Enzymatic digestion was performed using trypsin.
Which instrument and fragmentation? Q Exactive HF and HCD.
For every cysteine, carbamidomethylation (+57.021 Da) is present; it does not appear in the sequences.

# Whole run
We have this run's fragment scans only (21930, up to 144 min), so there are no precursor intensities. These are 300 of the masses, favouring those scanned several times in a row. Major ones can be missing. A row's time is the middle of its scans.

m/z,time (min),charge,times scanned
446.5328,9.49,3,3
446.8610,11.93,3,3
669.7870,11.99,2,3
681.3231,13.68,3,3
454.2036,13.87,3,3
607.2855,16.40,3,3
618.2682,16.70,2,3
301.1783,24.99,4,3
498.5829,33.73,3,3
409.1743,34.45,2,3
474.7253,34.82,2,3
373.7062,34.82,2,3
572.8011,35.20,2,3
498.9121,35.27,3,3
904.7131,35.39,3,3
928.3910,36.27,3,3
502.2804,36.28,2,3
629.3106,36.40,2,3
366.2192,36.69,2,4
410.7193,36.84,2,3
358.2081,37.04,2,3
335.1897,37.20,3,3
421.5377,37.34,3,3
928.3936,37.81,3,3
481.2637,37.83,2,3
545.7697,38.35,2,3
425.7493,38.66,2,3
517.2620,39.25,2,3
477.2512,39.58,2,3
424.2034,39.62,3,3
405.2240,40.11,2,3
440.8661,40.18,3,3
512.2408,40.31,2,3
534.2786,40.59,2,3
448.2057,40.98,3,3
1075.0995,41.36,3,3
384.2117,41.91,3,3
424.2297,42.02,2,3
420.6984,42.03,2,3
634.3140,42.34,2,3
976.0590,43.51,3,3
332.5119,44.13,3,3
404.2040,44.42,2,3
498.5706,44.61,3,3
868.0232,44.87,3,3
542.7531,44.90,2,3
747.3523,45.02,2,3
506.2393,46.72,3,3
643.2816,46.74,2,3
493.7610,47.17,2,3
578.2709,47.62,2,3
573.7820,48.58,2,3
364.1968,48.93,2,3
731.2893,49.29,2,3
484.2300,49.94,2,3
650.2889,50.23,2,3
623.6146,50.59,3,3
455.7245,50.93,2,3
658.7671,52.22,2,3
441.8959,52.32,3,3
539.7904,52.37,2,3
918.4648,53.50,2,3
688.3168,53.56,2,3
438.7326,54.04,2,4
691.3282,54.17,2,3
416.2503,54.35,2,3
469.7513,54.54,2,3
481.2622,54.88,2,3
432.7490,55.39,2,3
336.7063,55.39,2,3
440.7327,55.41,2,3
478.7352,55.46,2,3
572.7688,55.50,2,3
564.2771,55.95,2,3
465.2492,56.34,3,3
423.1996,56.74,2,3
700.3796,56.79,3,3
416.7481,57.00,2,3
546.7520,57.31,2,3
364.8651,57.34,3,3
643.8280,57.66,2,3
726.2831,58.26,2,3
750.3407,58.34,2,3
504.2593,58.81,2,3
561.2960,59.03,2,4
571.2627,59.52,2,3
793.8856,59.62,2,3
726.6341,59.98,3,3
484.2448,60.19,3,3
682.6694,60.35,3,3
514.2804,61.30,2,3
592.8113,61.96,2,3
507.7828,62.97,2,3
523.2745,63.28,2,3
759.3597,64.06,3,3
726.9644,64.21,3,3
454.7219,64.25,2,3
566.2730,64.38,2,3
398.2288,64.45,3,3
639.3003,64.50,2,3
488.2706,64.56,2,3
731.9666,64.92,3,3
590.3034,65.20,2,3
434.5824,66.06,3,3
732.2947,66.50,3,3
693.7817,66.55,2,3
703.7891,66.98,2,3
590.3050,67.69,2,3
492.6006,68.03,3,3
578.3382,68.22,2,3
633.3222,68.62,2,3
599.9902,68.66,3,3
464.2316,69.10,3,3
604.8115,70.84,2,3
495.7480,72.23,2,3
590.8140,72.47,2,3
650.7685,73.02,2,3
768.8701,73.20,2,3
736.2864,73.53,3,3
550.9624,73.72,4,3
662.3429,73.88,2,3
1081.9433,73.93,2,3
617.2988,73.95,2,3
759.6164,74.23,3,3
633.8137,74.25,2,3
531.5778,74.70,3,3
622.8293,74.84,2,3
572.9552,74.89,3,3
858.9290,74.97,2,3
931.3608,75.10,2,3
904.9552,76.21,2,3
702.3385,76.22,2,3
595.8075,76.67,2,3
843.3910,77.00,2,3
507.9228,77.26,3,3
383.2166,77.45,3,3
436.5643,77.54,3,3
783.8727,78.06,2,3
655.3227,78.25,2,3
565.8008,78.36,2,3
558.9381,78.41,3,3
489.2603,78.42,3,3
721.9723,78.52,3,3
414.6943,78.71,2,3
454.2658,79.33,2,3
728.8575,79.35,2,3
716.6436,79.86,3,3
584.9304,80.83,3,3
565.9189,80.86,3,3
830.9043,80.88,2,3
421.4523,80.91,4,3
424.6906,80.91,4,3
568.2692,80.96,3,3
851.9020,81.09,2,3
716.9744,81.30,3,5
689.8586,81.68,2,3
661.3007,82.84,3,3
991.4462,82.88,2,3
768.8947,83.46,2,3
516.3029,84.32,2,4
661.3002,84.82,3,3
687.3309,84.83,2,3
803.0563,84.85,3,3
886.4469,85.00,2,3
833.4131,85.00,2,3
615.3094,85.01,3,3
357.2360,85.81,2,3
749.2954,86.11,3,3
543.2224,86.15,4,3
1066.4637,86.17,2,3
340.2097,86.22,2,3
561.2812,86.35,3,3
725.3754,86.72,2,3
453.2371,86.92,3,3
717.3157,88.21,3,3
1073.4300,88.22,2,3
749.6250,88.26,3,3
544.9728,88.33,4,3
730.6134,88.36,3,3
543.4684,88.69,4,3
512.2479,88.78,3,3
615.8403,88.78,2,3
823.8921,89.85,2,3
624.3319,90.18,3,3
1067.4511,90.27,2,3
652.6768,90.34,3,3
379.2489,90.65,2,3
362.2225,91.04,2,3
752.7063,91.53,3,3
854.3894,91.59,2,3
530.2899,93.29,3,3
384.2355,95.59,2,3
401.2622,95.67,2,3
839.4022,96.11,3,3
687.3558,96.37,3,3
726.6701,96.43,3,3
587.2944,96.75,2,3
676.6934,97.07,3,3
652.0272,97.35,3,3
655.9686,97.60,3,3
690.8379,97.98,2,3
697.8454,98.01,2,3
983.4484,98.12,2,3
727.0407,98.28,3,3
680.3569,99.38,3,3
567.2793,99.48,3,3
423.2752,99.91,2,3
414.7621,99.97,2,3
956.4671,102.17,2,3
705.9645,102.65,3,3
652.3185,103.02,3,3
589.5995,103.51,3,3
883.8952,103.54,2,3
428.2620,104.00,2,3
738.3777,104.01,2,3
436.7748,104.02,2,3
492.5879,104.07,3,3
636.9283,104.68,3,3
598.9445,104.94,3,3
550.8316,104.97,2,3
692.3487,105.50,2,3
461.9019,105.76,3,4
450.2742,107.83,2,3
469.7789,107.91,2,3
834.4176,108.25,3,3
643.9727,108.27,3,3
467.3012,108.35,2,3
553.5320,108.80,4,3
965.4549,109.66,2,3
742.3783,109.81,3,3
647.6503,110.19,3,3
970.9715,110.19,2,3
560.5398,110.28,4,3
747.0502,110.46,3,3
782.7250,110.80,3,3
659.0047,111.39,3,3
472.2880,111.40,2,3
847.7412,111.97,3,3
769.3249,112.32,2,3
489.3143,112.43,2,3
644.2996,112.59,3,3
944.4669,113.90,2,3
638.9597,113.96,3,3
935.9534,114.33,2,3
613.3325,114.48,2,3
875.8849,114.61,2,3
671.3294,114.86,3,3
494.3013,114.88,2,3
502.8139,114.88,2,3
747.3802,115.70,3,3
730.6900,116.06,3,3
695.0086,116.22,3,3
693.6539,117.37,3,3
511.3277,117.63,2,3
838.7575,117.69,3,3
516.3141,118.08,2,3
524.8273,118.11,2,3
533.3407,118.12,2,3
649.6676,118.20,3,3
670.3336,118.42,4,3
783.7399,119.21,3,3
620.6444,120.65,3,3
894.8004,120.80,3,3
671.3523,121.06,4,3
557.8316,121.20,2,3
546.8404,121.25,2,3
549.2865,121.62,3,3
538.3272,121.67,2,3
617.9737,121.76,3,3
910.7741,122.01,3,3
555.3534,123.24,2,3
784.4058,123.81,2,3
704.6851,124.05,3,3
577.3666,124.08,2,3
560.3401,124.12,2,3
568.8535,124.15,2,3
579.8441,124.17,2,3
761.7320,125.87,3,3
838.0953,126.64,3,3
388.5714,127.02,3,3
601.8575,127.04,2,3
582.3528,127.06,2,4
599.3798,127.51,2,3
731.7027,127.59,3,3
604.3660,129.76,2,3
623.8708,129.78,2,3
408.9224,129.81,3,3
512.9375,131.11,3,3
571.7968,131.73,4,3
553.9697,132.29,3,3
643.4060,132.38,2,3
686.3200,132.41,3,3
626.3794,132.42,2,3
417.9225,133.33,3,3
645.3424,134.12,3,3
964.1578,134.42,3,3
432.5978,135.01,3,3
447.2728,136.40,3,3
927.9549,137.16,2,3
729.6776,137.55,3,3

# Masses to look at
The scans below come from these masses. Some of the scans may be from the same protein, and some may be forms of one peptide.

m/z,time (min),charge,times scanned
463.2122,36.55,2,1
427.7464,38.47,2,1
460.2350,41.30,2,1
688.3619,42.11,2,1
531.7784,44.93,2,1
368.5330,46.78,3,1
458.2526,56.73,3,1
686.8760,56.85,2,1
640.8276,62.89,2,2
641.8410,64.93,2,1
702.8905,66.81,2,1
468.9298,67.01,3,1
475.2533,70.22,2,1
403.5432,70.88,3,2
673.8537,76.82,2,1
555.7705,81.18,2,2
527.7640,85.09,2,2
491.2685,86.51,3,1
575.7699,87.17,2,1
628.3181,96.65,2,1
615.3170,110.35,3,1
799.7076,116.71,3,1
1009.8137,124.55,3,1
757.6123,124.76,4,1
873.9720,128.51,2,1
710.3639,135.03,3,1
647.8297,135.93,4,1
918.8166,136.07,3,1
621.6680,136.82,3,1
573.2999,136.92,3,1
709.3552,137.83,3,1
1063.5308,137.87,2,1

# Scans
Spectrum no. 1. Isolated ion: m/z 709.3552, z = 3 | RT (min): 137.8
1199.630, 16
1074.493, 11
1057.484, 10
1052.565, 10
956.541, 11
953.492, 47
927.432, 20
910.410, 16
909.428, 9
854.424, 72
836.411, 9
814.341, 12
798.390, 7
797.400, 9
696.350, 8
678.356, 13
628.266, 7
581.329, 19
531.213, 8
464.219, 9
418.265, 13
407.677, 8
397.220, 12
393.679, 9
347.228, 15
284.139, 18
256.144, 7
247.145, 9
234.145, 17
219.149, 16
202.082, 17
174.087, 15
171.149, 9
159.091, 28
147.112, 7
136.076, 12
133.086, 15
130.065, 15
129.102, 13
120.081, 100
Sequences that fit:
  NSGTGNPWLFVVGTDYALSK - 99%
Peak annotations: immonium F at 120.08 | y1-H2O at 129.10 | immonium Y at 136.08 | y1 at 147.11 | immonium W at 159.09 | a2 at 174.09 | b2 at 202.08 | internal FV-CO at 219.15 | y2 at 234.15 | internal FV at 247.15 | internal PW-CO at 256.14 | internal PW at 284.14 | y3 at 347.23 | internal PWL at 397.22 | y4 at 418.27 | b6 at 531.21 | y5 at 581.33 | b7 at 628.27 | y6 at 696.35 | y7 at 797.40 | b8 at 814.34 | y8-H2O at 836.41 | y8 at 854.42 | b9-H2O at 909.43 | b9-NH3 at 910.41 | b9 at 927.43 | y9 at 953.49 | y10 at 1052.57 | b10-NH3 at 1057.48 | b10 at 1074.49 | y11 at 1199.63

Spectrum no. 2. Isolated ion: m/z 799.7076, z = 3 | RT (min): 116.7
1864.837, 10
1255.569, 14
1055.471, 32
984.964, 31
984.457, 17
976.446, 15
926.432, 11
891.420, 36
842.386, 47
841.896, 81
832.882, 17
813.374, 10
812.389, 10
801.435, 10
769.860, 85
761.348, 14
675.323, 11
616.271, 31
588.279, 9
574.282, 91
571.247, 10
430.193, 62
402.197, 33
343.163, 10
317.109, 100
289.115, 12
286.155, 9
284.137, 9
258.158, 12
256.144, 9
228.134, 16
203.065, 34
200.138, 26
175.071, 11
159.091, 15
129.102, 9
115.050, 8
Sequences that fit:
  SDNLWVGSPWSIENHTPENSK - 99%
Peak annotations: y1-H2O at 129.10 | immonium W at 159.09 | a2 at 175.07 | internal NL-CO at 200.14 | b2 at 203.07 | internal NL at 228.13 | internal PW-CO at 256.14 | internal WV-CO at 258.16 | internal PW at 284.14 | internal WV at 286.16 | a3 at 289.12 | b3 at 317.11 | internal DNL at 343.16 | a4 at 402.20 | b4 at 430.19 | y5 at 574.28 | a5 at 588.28 | b5 at 616.27 | y6 at 675.32 | y13-NH3++ at 761.35 | y13++ at 769.86 | y7 at 812.39 | y14++ at 813.37 | y15-H2O++ at 832.88 | y15++ at 841.90 | y16++ at 891.42 | y8 at 926.43 | y17++ at 984.46 | y17++ M+1 at 984.96 | y9 at 1055.47 | y11 at 1255.57

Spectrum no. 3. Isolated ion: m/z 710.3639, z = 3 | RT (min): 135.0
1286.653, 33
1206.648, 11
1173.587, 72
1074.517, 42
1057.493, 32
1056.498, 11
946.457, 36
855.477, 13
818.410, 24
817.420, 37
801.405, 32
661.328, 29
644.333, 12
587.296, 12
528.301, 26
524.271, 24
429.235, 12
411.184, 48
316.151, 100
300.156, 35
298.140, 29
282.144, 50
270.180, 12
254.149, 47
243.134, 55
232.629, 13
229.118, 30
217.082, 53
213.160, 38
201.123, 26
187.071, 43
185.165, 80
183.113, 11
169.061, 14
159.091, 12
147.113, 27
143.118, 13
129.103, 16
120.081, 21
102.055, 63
Sequences that fit:
  EGLEVSEVIVQEGVHTFEK - 99%
Peak annotations: a1 at 102.06 | immonium F at 120.08 | y1-H2O at 129.10 | y1 at 147.11 | b2-H2O at 169.06 | internal VI-CO at 185.17 | b2 at 187.07 | internal EV-CO at 201.12 | internal VI at 213.16 | internal SE at 217.08 | internal EV at 229.12 | internal LE at 243.13 | b3-H2O at 282.14 | internal EVS-H2O at 298.14 | b3 at 300.16 | internal EVS at 316.15 | b4-H2O at 411.18 | internal LEVS at 429.24 | y4 at 524.27 | y10++ at 587.30 | y5 at 661.33 | y14++ at 801.41 | y7 at 817.42 | y8 at 946.46 | y9-H2O at 1056.50 | y9-NH3 at 1057.49 | y9 at 1074.52 | y10 at 1173.59 | y11 at 1286.65

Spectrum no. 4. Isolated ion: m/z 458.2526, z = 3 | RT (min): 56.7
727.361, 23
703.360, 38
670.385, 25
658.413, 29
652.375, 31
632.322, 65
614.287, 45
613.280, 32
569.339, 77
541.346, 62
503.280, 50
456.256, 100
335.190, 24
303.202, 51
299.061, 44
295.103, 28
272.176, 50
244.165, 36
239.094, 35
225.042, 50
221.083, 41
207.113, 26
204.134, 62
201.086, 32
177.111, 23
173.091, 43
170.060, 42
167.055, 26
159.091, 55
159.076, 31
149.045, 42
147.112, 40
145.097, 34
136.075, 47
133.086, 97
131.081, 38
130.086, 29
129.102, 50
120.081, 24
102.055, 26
Sequences that fit:
  RIEGITAEAEVGK - 99%
Peak annotations: immonium E at 102.06 | y1-H2O at 129.10 | y1-NH3 at 130.09 | y1 at 147.11 | y2 at 204.13 | y3 at 303.20 | b4 at 456.26 | y5 at 503.28 | a5 at 541.35 | b5 at 569.34 | y6 at 632.32 | b6-H2O at 652.38 | b6 at 670.39 | y7 at 703.36

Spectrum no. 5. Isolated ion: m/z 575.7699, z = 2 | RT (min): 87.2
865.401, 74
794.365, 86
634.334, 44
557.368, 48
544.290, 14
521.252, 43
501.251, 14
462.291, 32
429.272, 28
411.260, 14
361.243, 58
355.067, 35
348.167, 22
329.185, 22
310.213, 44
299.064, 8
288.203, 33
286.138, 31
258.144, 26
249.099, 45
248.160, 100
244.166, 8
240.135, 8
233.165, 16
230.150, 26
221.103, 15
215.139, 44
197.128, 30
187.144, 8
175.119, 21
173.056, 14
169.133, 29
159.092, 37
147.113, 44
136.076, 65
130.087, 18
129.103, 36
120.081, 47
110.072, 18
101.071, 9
Sequences that fit:
  N(deam)GLACLTNMR - 98%
Peak annotations: b2 at 173.06 | y1 at 175.12 | a3 at 258.14 | b3 at 286.14 | internal LTN at 329.19 | y4 at 521.25 | y5 at 634.33 | y6 at 794.37 | y7 at 865.40

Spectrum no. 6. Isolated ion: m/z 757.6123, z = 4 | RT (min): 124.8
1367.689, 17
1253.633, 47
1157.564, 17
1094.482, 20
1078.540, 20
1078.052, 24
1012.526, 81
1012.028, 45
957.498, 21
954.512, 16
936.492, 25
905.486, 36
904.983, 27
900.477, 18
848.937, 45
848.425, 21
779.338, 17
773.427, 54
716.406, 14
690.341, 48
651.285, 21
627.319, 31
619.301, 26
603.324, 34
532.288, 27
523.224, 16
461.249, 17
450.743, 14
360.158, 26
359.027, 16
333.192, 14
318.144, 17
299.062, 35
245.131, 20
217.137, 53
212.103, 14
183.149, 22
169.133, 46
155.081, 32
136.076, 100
Sequences that fit:
  GHDNVQGATDVGPNPDSLPGYYGLAAGAWK - 90%
Peak annotations: immonium Y at 136.08 | internal PGY at 318.14 | y2 at 333.19 | y4 at 461.25 | b5 at 523.22 | y5 at 532.29 | y6 at 603.32 | y12++ at 627.32 | b6 at 651.29 | y7 at 716.41 | y8 at 773.43 | b8 at 779.34 | y9 at 936.49 | b11 at 1094.48 | y12 at 1253.63

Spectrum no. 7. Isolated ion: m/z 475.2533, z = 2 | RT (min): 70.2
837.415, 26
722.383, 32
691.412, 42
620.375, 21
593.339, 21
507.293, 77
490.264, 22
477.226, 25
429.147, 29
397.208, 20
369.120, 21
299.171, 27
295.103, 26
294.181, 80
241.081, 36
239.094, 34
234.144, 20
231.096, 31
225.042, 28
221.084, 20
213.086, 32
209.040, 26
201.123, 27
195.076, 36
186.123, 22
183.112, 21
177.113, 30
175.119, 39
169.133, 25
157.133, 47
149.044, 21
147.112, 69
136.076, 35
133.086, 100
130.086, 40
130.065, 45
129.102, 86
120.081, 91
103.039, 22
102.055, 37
Sequences that fit:
  EEAINVFK - 99%
Peak annotations: a1 at 102.06 | immonium F at 120.08 | y1-H2O at 129.10 | y1-NH3 at 130.09 | y1 at 147.11 | a2 at 231.10 | b2-H2O at 241.08 | y2 at 294.18 | internal AIN at 299.17 | y4-NH3 at 490.26 | y4 at 507.29 | y5 at 620.38 | y6 at 691.41

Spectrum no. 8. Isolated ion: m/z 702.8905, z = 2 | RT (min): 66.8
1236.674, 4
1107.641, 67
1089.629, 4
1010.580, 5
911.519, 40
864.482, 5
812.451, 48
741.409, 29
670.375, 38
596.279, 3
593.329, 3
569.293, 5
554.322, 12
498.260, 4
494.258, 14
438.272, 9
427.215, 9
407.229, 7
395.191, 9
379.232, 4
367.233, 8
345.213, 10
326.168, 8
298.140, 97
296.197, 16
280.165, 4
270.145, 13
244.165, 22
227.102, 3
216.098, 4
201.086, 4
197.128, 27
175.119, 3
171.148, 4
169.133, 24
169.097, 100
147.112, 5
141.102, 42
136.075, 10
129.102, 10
Sequences that fit:
  PAEPVVAAPVETPK - 99%
Peak annotations: y1-H2O at 129.10 | a2 at 141.10 | y1 at 147.11 | b2 at 169.10 | internal PV-CO at 169.13 | internal PV at 197.13 | internal AE at 201.09 | internal EP at 227.10 | y2 at 244.17 | a3 at 270.15 | internal PVV at 296.20 | b3 at 298.14 | internal EPV at 326.17 | y3 at 345.21 | internal PVVA at 367.23 | b4 at 395.19 | internal PVET at 427.22 | internal PVVAA at 438.27 | b5 at 494.26 | y11++ at 554.32 | b6 at 593.33 | y6 at 670.38 | y7 at 741.41 | y8 at 812.45 | y9 at 911.52 | y10 at 1010.58 | y11-H2O at 1089.63 | y11 at 1107.64 | y12 at 1236.67

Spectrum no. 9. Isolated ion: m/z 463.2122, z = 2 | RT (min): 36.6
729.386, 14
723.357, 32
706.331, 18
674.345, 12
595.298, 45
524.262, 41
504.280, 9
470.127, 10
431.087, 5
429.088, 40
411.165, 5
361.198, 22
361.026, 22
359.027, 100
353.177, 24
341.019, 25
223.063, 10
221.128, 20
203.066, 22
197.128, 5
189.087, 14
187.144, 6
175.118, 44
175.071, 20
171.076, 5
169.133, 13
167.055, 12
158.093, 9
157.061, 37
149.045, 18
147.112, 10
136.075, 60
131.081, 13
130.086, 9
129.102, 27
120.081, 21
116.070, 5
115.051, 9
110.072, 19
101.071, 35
Sequences that fit:
  SDQAYWR - 99%
Peak annotations: immonium Q at 101.07 | immonium Y at 136.08 | y1-NH3 at 158.09 | a2 at 175.07 | y1 at 175.12 | b2 at 203.07 | y2 at 361.20 | y3 at 524.26 | y4 at 595.30 | y5-NH3 at 706.33 | y5 at 723.36

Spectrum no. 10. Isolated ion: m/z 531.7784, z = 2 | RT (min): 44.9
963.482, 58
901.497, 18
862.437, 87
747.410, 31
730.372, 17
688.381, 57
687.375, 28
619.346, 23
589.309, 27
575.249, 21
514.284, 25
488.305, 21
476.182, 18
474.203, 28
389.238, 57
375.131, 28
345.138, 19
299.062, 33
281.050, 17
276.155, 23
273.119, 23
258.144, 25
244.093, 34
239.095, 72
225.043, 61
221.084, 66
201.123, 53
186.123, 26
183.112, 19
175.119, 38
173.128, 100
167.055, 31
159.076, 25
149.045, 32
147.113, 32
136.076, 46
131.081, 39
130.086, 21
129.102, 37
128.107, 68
Sequences that fit:
  VTDQMVIEK - 99%
Peak annotations: y1-H2O at 129.10 | y1-NH3 at 130.09 | y1 at 147.11 | a2 at 173.13 | b2-H2O at 183.11 | b2 at 201.12 | y2-H2O at 258.14 | y2 at 276.16 | internal TDQ at 345.14 | internal DQM at 375.13 | y3 at 389.24 | internal DQMV at 474.20 | internal TDQM at 476.18 | y4 at 488.31 | b5 at 575.25 | y5 at 619.35 | y6-NH3 at 730.37 | y6 at 747.41 | y7 at 862.44 | y8 at 963.48

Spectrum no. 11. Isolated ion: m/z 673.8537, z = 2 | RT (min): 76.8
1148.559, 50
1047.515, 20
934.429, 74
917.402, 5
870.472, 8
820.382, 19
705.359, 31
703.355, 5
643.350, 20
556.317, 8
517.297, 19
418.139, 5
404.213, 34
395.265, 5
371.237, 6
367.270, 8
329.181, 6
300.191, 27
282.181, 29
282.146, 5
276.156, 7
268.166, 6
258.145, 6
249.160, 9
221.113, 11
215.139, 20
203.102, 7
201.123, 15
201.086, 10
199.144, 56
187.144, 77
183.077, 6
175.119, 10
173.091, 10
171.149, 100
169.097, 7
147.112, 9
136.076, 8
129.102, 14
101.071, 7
Sequences that fit: no peptide assigned

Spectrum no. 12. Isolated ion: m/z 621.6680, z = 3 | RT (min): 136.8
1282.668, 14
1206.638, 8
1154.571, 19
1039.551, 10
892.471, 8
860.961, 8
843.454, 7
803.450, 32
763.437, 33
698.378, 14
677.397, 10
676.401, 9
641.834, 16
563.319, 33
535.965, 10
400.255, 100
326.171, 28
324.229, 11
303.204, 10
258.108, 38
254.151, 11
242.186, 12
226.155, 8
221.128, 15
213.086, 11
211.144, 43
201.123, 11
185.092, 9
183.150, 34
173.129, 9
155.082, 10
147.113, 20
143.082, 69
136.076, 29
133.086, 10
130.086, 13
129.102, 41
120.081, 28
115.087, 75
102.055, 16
Sequences that fit:
  AADPLIKDFESLYPGVK - 99%
Peak annotations: immonium E at 102.06 | a2 at 115.09 | immonium F at 120.08 | y1-H2O at 129.10 | y1-NH3 at 130.09 | immonium Y at 136.08 | b2 at 143.08 | y1 at 147.11 | internal PG at 155.08 | internal SL-CO at 173.13 | internal PL-CO at 183.15 | internal DP-CO at 185.09 | internal SL at 201.12 | internal PL at 211.14 | internal DP at 213.09 | internal IK at 242.19 | internal PGV at 254.15 | b3 at 258.11 | y3 at 303.20 | internal PLI at 324.23 | internal DPL at 326.17 | y4 at 400.26 | y14+++ at 535.97 | y5 at 563.32 | y11++ at 641.83 | y6 at 676.40 | y12++ at 698.38 | y7 at 763.44 | y14++ at 803.45 | y15++ at 860.96 | y8 at 892.47 | y9 at 1039.55 | y10 at 1154.57 | y11 at 1282.67

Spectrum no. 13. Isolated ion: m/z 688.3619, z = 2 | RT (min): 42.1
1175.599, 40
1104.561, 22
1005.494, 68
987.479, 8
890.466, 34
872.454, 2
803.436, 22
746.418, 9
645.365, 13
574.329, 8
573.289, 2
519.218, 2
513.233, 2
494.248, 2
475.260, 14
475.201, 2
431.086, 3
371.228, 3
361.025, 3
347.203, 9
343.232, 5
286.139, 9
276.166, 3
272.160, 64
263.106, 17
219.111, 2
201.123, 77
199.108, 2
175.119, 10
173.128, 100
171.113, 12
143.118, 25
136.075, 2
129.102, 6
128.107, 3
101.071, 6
Sequences that fit:
  TVAVDSGTAVQATR - 99%
Peak annotations: immonium Q at 101.07 | internal VA-CO at 143.12 | internal VA at 171.11 | a2 at 173.13 | y1 at 175.12 | b2 at 201.12 | b3 at 272.16 | y2 at 276.17 | internal AVD at 286.14 | a4 at 343.23 | y3 at 347.20 | b4 at 371.23 | y4 at 475.26 | y10-H2O++ at 494.25 | b6 at 573.29 | y5 at 574.33 | y6 at 645.37 | y7 at 746.42 | y8 at 803.44 | y9-H2O at 872.45 | y9 at 890.47 | y10-H2O at 987.48 | y10 at 1005.49 | y11 at 1104.56 | y12 at 1175.60

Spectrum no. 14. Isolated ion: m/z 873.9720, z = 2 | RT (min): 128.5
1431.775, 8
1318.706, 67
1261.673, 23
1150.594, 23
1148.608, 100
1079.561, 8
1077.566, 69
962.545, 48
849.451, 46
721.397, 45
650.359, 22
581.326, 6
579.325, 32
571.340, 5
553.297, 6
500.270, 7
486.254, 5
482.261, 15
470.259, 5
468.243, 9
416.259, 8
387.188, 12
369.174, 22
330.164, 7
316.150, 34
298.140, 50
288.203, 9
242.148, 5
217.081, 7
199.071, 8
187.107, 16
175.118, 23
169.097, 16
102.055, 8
Sequences that fit:
  VSELGLADLQAAYQLR - 99%
Peak annotations: immonium E at 102.06 | b2-H2O at 169.10 | y1 at 175.12 | b2 at 187.11 | internal SE-H2O at 199.07 | internal SE at 217.08 | internal LQ at 242.15 | y2 at 288.20 | b3-H2O at 298.14 | b3 at 316.15 | internal SEL at 330.16 | internal SELG at 387.19 | y3 at 416.26 | b5-H2O at 468.24 | b5 at 486.25 | y4 at 579.33 | b6-H2O at 581.33 | y5 at 650.36 | y6 at 721.40 | y7 at 849.45 | y8 at 962.55 | y9 at 1077.57 | b11-H2O at 1079.56 | y10 at 1148.61 | b12-H2O at 1150.59 | y11 at 1261.67 | y12 at 1318.71 | y13 at 1431.78

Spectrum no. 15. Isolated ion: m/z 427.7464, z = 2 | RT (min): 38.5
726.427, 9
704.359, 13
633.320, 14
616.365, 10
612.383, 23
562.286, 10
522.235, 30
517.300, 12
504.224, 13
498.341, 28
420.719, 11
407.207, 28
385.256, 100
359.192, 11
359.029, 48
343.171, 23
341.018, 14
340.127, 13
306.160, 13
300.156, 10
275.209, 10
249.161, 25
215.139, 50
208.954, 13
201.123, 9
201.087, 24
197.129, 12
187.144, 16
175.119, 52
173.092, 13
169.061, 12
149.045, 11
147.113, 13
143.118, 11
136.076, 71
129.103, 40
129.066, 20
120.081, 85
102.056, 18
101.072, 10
Sequences that fit:
  AGNNLPIR - 99%
Peak annotations: a2 at 101.07 | b2 at 129.07 | y1 at 175.12 | b4-NH3 at 340.13 | y3 at 385.26 | y4 at 498.34 | y5 at 612.38 | y6 at 726.43

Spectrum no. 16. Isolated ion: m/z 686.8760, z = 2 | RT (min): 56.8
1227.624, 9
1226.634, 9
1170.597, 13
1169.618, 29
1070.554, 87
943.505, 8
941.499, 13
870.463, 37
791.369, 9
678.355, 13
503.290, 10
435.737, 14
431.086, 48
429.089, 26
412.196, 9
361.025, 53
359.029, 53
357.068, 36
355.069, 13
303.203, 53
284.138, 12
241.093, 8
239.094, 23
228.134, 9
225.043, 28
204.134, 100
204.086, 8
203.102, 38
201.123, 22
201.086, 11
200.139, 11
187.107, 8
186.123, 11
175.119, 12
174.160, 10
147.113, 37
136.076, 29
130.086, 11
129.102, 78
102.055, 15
The same neutral mass as scan 4, in a different charge state and at about the same time. Recurring here: that scan's y1, y2, y3 and y5.
Sequences that fit:
  RIEGITAEAEVGK - 90%
Peak annotations: immonium E at 102.06 | y1-H2O at 129.10 | y1-NH3 at 130.09 | y1 at 147.11 | y2-H2O at 186.12 | y2-NH3 at 187.11 | internal AE at 201.09 | y2 at 204.13 | y3 at 303.20 | b8++ at 435.74 | y5 at 503.29 | parent-NH3++ at 678.36 | b8 at 870.46 | b9 at 941.50 | b10 at 1070.55 | b11 at 1169.62 | b12 at 1226.63

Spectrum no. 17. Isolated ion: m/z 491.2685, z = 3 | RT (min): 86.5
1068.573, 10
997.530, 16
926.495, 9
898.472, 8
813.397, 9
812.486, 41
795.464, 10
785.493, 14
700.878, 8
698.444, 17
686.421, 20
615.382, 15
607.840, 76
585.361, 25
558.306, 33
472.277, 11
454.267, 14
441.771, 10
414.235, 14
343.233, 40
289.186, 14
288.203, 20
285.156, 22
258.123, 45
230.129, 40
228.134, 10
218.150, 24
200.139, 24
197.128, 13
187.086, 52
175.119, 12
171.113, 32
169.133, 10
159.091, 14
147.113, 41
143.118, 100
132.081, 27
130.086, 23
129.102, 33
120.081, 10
Sequences that fit:
  AWVAIREDEIAAK - 99%
Peak annotations: y1-H2O at 129.10 | y1-NH3 at 130.09 | y1 at 147.11 | immonium W at 159.09 | y2-H2O at 200.14 | y2 at 218.15 | a2 at 230.13 | b2 at 258.12 | y3 at 289.19 | y10++ at 558.31 | y11++ at 607.84 | y12++ at 700.88

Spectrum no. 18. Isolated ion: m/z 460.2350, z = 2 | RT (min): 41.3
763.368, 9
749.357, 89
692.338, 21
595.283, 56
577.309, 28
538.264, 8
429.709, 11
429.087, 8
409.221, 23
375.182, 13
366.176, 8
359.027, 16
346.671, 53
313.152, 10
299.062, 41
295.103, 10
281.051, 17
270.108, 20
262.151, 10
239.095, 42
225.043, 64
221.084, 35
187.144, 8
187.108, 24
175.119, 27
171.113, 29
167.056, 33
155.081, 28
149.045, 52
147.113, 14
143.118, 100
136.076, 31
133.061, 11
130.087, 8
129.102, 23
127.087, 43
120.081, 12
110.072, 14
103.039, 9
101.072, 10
Sequences that fit:
  AVGPGEFSR - 99%
Peak annotations: immonium F at 120.08 | internal GP-CO at 127.09 | a2 at 143.12 | internal GP at 155.08 | b2 at 171.11 | y1 at 175.12 | y2 at 262.15 | y6++ at 346.67 | y7-H2O++ at 366.18 | y7++ at 375.18 | y3 at 409.22 | y4 at 538.26 | y5 at 595.28 | y6 at 692.34 | y7 at 749.36

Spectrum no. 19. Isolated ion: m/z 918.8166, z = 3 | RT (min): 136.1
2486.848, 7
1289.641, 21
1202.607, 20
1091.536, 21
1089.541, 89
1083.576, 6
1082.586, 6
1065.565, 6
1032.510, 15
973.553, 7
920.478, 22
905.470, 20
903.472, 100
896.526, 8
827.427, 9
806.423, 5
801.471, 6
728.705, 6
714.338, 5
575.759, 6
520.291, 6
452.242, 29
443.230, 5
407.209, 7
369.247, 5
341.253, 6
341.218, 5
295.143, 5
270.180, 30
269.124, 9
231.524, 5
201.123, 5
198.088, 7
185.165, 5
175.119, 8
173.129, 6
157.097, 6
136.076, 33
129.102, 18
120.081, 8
Sequences that fit:
  GVLVNSGEAVGVIAAQSIGEPGTQLTMR - 99%
Peak annotations: a2 at 129.10 | b2 at 157.10 | internal SI-CO at 173.13 | y1 at 175.12 | internal SI at 201.12 | b3 at 270.18 | internal GVIA at 341.22 | a4 at 341.25 | b4 at 369.25 | y3 at 407.21 | y8-H2O++ at 443.23 | y8++ at 452.24 | y4 at 520.29 | y7 at 806.42 | b9 at 827.43 | y8 at 903.47 | y9 at 1032.51 | b12-NH3 at 1065.57 | b12 at 1082.59 | y10 at 1089.54 | y11 at 1202.61 | y12 at 1289.64

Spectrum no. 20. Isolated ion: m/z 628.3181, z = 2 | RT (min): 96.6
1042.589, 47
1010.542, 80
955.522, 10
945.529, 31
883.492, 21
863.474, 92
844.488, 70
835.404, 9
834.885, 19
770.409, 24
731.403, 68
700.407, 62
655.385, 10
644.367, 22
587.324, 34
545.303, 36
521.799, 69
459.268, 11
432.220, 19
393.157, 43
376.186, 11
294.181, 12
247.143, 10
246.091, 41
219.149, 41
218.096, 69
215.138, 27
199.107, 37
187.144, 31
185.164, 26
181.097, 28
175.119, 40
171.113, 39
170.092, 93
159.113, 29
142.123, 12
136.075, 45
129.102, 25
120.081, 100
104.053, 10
Sequences that fit:
  NMFYLQNVAR - 99%
Peak annotations: immonium M at 104.05 | immonium F at 120.08 | immonium Y at 136.08 | internal VA at 171.11 | y1 at 175.12 | a2 at 218.10 | b2 at 246.09 | b3 at 393.16 | y4 at 459.27 | y5 at 587.32 | y6 at 700.41 | y7 at 863.47 | y8 at 1010.54
Likely interfering peptide: LTPTLSVLQER/2 at m/z 628.86, with b2 at 215.14 | y3 at 432.22 | y4 at 545.30 | y6 at 731.40 | y7 at 844.49 | y9 at 1042.59

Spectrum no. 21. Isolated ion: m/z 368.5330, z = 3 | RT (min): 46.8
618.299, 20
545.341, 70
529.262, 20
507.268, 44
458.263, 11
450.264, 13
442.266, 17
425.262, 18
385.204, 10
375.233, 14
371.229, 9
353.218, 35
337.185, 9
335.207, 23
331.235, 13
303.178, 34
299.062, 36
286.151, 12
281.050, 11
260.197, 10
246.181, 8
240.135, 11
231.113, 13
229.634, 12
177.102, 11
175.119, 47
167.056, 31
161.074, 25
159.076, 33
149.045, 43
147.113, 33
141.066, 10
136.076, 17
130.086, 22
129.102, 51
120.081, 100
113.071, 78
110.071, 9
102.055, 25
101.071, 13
Sequences that fit:
  EKLPEGFQR - 99%
Peak annotations: immonium Q at 101.07 | a1 at 102.06 | immonium F at 120.08 | y1 at 175.12 | b2-H2O at 240.14 | y2-NH3 at 286.15 | y2 at 303.18 | b3-H2O at 353.22 | b3 at 371.23 | b4-H2O at 450.26 | y4 at 507.27 | y5-H2O at 618.30

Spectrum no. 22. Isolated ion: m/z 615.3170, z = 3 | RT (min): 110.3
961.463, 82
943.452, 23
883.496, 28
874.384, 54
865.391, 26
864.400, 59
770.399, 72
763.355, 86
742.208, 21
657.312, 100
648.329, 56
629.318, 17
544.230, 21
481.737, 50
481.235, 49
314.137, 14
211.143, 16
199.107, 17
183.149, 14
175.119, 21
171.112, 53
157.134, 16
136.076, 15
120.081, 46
Sequences that fit:
  MFQHILIPTDGSELSR - 99%
Peak annotations: immonium F at 120.08 | internal PT-CO at 171.11 | y1 at 175.12 | internal IP-CO at 183.15 | internal PT at 199.11 | internal IP at 211.14 | y9++ at 481.24 | y9++ M+1 at 481.74 | b4 at 544.23 | a5 at 629.32 | y6 at 648.33 | b5 at 657.31 | y7 at 763.36 | b6 at 770.40 | y8 at 864.40 | b7 at 883.50 | y9-H2O at 943.45 | y9 at 961.46

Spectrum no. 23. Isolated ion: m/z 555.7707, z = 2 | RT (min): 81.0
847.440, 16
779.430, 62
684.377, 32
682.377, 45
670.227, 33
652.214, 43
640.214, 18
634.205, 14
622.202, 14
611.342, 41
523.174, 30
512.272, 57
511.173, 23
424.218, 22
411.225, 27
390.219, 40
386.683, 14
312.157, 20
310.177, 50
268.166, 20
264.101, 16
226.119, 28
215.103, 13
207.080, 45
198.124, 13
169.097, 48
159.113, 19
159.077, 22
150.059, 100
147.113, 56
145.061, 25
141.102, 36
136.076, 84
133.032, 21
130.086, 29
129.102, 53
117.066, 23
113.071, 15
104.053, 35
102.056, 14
Sequences that fit:
  KPDVIMYGGM - 80%
  something else - 20%
Peak annotations: immonium M at 104.05 | immonium Y at 136.08 | y1 at 150.06 | y2 at 207.08 | y3 at 264.10 | b5-H2O++ at 268.17 | internal PDV at 312.16 | b6 at 684.38 | b7 at 847.44

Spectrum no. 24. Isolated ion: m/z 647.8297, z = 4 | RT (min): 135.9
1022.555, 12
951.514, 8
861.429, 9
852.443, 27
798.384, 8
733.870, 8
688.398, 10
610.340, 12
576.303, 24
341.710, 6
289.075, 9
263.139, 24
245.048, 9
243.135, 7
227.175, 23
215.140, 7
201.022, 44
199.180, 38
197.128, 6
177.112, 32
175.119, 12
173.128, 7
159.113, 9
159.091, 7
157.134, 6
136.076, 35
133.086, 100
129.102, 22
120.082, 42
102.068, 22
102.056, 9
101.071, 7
Sequences that fit:
  ILTTAYSEIEDTVEAVNQGQIHR with an M+1 precursor - 90%
Peak annotations: immonium Q at 101.07 | immonium E at 102.06 | immonium Y at 136.08 | y1 at 175.12 | a2 at 199.18 | b2 at 227.18 | y10++ at 576.30 | y5 at 610.34 | y13++ at 733.87 | y14++ at 798.38 | y7 at 852.44 | b8-H2O at 861.43 | y8 at 951.51 | y9 at 1022.56

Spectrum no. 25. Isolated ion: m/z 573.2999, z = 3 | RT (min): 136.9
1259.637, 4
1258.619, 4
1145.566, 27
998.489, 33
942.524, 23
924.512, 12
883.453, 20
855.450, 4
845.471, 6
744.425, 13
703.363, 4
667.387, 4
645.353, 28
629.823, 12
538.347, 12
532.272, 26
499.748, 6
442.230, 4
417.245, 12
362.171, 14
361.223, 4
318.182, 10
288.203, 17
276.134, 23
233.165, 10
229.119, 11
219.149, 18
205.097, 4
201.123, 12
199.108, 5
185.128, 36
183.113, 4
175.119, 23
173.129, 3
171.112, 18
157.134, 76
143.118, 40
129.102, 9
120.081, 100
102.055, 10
Sequences that fit:
  ALAGFLFDSEEHLIR - 99%
Peak annotations: immonium E at 102.06 | immonium F at 120.08 | a2 at 157.13 | y1 at 175.12 | b2 at 185.13 | internal GF at 205.10 | internal AGF at 276.13 | y2 at 288.20 | internal GFL at 318.18 | y7++ at 442.23 | y8++ at 499.75 | y4 at 538.35 | y10++ at 629.82 | y5 at 667.39 | y11++ at 703.36 | y7 at 883.45 | y8 at 998.49 | y9 at 1145.57

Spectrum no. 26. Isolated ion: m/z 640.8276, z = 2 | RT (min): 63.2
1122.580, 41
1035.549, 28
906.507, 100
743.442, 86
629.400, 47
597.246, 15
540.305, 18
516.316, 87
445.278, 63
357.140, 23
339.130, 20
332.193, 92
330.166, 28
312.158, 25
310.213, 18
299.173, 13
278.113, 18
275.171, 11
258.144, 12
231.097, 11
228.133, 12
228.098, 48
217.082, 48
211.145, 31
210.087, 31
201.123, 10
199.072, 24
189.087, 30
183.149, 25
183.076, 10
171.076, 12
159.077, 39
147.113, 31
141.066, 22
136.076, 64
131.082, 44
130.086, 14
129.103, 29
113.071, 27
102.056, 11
Sequences that fit:
  GTSEYNLALGQK - 99%
Peak annotations: immonium E at 102.06 | y1-H2O at 129.10 | y1-NH3 at 130.09 | a2 at 131.08 | immonium Y at 136.08 | b2-H2O at 141.07 | y1 at 147.11 | b2 at 159.08 | internal TS-H2O at 171.08 | internal TS at 189.09 | internal SE-H2O at 199.07 | internal SE at 217.08 | b3-H2O at 228.10 | internal NL at 228.13 | y2-NH3 at 258.14 | y2 at 275.17 | internal YN at 278.11 | internal NLA at 299.17 | y3 at 332.19 | b4-H2O at 357.14 | y4 at 445.28 | y5 at 516.32 | y6 at 629.40 | y7 at 743.44 | y8 at 906.51 | y9 at 1035.55 | y10 at 1122.58

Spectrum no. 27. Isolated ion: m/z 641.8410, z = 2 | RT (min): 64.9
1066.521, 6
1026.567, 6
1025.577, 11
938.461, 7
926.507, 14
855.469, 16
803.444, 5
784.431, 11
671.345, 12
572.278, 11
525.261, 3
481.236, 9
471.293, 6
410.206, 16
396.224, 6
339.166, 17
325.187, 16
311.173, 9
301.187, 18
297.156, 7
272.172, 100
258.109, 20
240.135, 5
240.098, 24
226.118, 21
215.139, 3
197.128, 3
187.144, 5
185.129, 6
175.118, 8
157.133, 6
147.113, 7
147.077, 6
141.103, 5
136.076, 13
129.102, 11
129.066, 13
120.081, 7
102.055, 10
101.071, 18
Sequences that fit:
  EQVAALVNADPR - 99%
Peak annotations: immonium Q at 101.07 | a1 at 102.06 | internal AL-CO at 157.13 | y1 at 175.12 | internal AL at 185.13 | b2-H2O at 240.10 | b2 at 258.11 | y2 at 272.17 | b3-H2O at 339.17 | b4-H2O at 410.21 | b5-H2O at 481.24 | y5 at 572.28 | y6 at 671.35 | y7 at 784.43 | y8 at 855.47 | y9 at 926.51 | y10 at 1025.58

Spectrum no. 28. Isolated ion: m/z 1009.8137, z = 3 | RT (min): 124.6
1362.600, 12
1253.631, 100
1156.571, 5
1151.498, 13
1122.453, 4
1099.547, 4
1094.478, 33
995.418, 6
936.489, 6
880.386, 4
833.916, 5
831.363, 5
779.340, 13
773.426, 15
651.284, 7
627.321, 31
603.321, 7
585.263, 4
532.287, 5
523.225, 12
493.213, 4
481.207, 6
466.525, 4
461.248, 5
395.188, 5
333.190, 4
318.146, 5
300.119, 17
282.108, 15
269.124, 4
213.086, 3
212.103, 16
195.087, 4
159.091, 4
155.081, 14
Same neutral mass as scan 6, in a different charge state and at about the same time. Recurring here: that scan's y2, y4, y5, y6, y8, y9, y12 and y12++.
Sequences that fit:
  GHDNVQGATDVGPNPDSLPGYYGLAAGAWK - 99%
Peak annotations: internal GP at 155.08 | immonium W at 159.09 | b2 at 195.09 | internal PN at 212.10 | internal PD at 213.09 | internal GPN at 269.12 | internal PDS-H2O at 282.11 | internal PDS at 300.12 | internal PGY at 318.15 | y2 at 333.19 | y4 at 461.25 | internal PGYY at 481.21 | b5 at 523.23 | y5 at 532.29 | y6 at 603.32 | y12++ at 627.32 | b6 at 651.28 | y8 at 773.43 | b8 at 779.34 | b17++ at 831.36 | b9 at 880.39 | y9 at 936.49 | b10 at 995.42 | b11 at 1094.48 | y10 at 1099.55 | b12 at 1151.50 | y11 at 1156.57 | y12 at 1253.63 | b14 at 1362.60

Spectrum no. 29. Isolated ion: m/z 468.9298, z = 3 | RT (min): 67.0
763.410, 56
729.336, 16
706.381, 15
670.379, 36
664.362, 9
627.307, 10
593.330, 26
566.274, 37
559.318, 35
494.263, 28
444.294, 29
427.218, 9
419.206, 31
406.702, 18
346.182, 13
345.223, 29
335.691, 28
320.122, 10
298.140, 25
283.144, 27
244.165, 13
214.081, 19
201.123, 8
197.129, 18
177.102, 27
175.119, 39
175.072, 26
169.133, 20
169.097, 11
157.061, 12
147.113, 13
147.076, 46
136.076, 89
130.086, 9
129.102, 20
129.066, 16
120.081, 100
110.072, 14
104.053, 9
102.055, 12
The same neutral mass as scan 8, in a different charge state and at about the same time. Shared peaks include scan 8's b2, b3, b5, b6, y1, y2 and y6.
Sequences that fit:
  PAEPVVAAPVETPK - 99%
Peak annotations: immonium E at 102.06 | y1-H2O at 129.10 | y1-NH3 at 130.09 | y1 at 147.11 | b2 at 169.10 | y2 at 244.17 | b3 at 298.14 | y6++ at 335.69 | b5 at 494.26 | b6 at 593.33 | b7 at 664.36 | y6 at 670.38

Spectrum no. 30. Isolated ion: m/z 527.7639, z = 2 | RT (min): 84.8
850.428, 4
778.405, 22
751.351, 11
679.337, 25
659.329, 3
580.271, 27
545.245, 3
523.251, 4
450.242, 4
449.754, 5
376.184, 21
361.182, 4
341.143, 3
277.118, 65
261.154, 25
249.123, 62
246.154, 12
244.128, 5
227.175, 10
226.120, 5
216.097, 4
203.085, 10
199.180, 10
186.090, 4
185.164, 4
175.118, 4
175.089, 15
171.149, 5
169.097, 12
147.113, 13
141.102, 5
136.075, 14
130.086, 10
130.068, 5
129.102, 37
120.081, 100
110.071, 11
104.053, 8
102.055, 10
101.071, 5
Sequences that fit:
  FEVVGFDNK - 99%
Peak annotations: immonium E at 102.06 | immonium F at 120.08 | y1-H2O at 129.10 | y1-NH3 at 130.09 | y1 at 147.11 | y2-NH3 at 244.13 | a2 at 249.12 | y2 at 261.15 | b2 at 277.12 | b3 at 376.18 | y4 at 523.25 | y5 at 580.27 | b6 at 679.34 | y7 at 778.41

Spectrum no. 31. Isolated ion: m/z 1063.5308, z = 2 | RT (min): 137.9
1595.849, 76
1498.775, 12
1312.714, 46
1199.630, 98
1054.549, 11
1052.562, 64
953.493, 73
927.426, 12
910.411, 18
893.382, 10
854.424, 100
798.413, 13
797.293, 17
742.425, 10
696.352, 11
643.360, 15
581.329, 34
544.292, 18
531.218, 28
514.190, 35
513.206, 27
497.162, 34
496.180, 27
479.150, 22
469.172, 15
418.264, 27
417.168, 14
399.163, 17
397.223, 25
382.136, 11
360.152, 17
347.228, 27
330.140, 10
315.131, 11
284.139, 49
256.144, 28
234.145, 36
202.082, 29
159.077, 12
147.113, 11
Same neutral mass as scan 1, at another charge and at about the same time. The peaks in common include that scan's y3, y4, y5, y6, y8, y9, y10 and y11.
Sequences that fit:
  NSGTGNPWLFVVGTDYALSK - 99%
Peak annotations: y1 at 147.11 | internal GT at 159.08 | b2 at 202.08 | y2 at 234.15 | internal PW-CO at 256.14 | internal PW at 284.14 | internal GTGN at 330.14 | y3 at 347.23 | b4 at 360.15 | internal PWL at 397.22 | b5-H2O at 399.16 | b5 at 417.17 | y4 at 418.26 | b6-H2O at 513.21 | b6-NH3 at 514.19 | b6 at 531.22 | internal PWLF at 544.29 | y5 at 581.33 | internal PWLFV at 643.36 | y6 at 696.35 | internal PWLFVV at 742.43 | y14++ at 798.41 | y8 at 854.42 | b9-NH3 at 910.41 | b9 at 927.43 | y9 at 953.49 | y10 at 1052.56 | y11 at 1199.63 | y12 at 1312.71 | y13 at 1498.78 | y14 at 1595.85

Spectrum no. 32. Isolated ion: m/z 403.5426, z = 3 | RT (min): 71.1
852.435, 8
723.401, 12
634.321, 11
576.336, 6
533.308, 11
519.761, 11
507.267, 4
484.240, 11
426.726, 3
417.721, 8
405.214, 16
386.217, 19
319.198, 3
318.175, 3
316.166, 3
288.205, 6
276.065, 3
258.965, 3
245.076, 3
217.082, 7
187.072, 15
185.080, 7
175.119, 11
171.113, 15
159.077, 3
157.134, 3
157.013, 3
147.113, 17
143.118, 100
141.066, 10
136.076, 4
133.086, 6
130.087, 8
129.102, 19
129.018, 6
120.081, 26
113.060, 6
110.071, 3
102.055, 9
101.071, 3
Sequences that fit:
  GLADEFEKTAK - 99%
Peak annotations: immonium E at 102.06 | immonium F at 120.08 | y1-H2O at 129.10 | y1-NH3 at 130.09 | a2 at 143.12 | y1 at 147.11 | internal AD-CO at 159.08 | b2 at 171.11 | internal AD at 187.07 | internal DE-CO at 217.08 | internal DE at 245.08 | y3 at 319.20 | internal FEK at 405.21 | y7-H2O++ at 417.72 | y7++ at 426.73 | y8++ at 484.24 | y9++ at 519.76 | y5 at 576.34 | y6 at 723.40

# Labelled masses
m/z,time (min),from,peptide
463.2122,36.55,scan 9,SDQAYWR
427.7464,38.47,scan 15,AGNNLPIR
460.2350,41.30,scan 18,AVGPGEFSR
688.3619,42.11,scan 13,TVAVDSGTAVQATR
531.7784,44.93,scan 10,VTDQMVIEK
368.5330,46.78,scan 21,EKLPEGFQR
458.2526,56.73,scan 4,RIEGITAEAEVGK
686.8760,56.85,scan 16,RIEGITAEAEVGK
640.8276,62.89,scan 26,GTSEYNLALGQK
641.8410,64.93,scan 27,EQVAALVNADPR
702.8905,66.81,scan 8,PAEPVVAAPVETPK
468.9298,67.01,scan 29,PAEPVVAAPVETPK
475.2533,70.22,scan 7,EEAINVFK
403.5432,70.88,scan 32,GLADEFEKTAK
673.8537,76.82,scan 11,not assigned
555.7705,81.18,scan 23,KPDVIMYGGM (uncertain)
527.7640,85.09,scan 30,FEVVGFDNK
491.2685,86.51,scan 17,AWVAIREDEIAAK
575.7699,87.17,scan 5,N(deam)GLACLTNMR
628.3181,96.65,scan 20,NMFYLQNVAR
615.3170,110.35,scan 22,MFQHILIPTDGSELSR
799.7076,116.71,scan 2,SDNLWVGSPWSIENHTPENSK
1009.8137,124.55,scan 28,GHDNVQGATDVGPNPDSLPGYYGLAAGAWK
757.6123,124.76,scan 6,GHDNVQGATDVGPNPDSLPGYYGLAAGAWK
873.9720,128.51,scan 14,VSELGLADLQAAYQLR
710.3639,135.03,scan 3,EGLEVSEVIVQEGVHTFEK
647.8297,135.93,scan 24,ILTTAYSEIEDTVEAVNQGQIHR with an M+1 precursor
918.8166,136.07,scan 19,GVLVNSGEAVGVIAAQSIGEPGTQLTMR
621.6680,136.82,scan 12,AADPLIKDFESLYPGVK
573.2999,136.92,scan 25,ALAGFLFDSEEHLIR
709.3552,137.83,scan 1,NSGTGNPWLFVVGTDYALSK
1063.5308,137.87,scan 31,NSGTGNPWLFVVGTDYALSK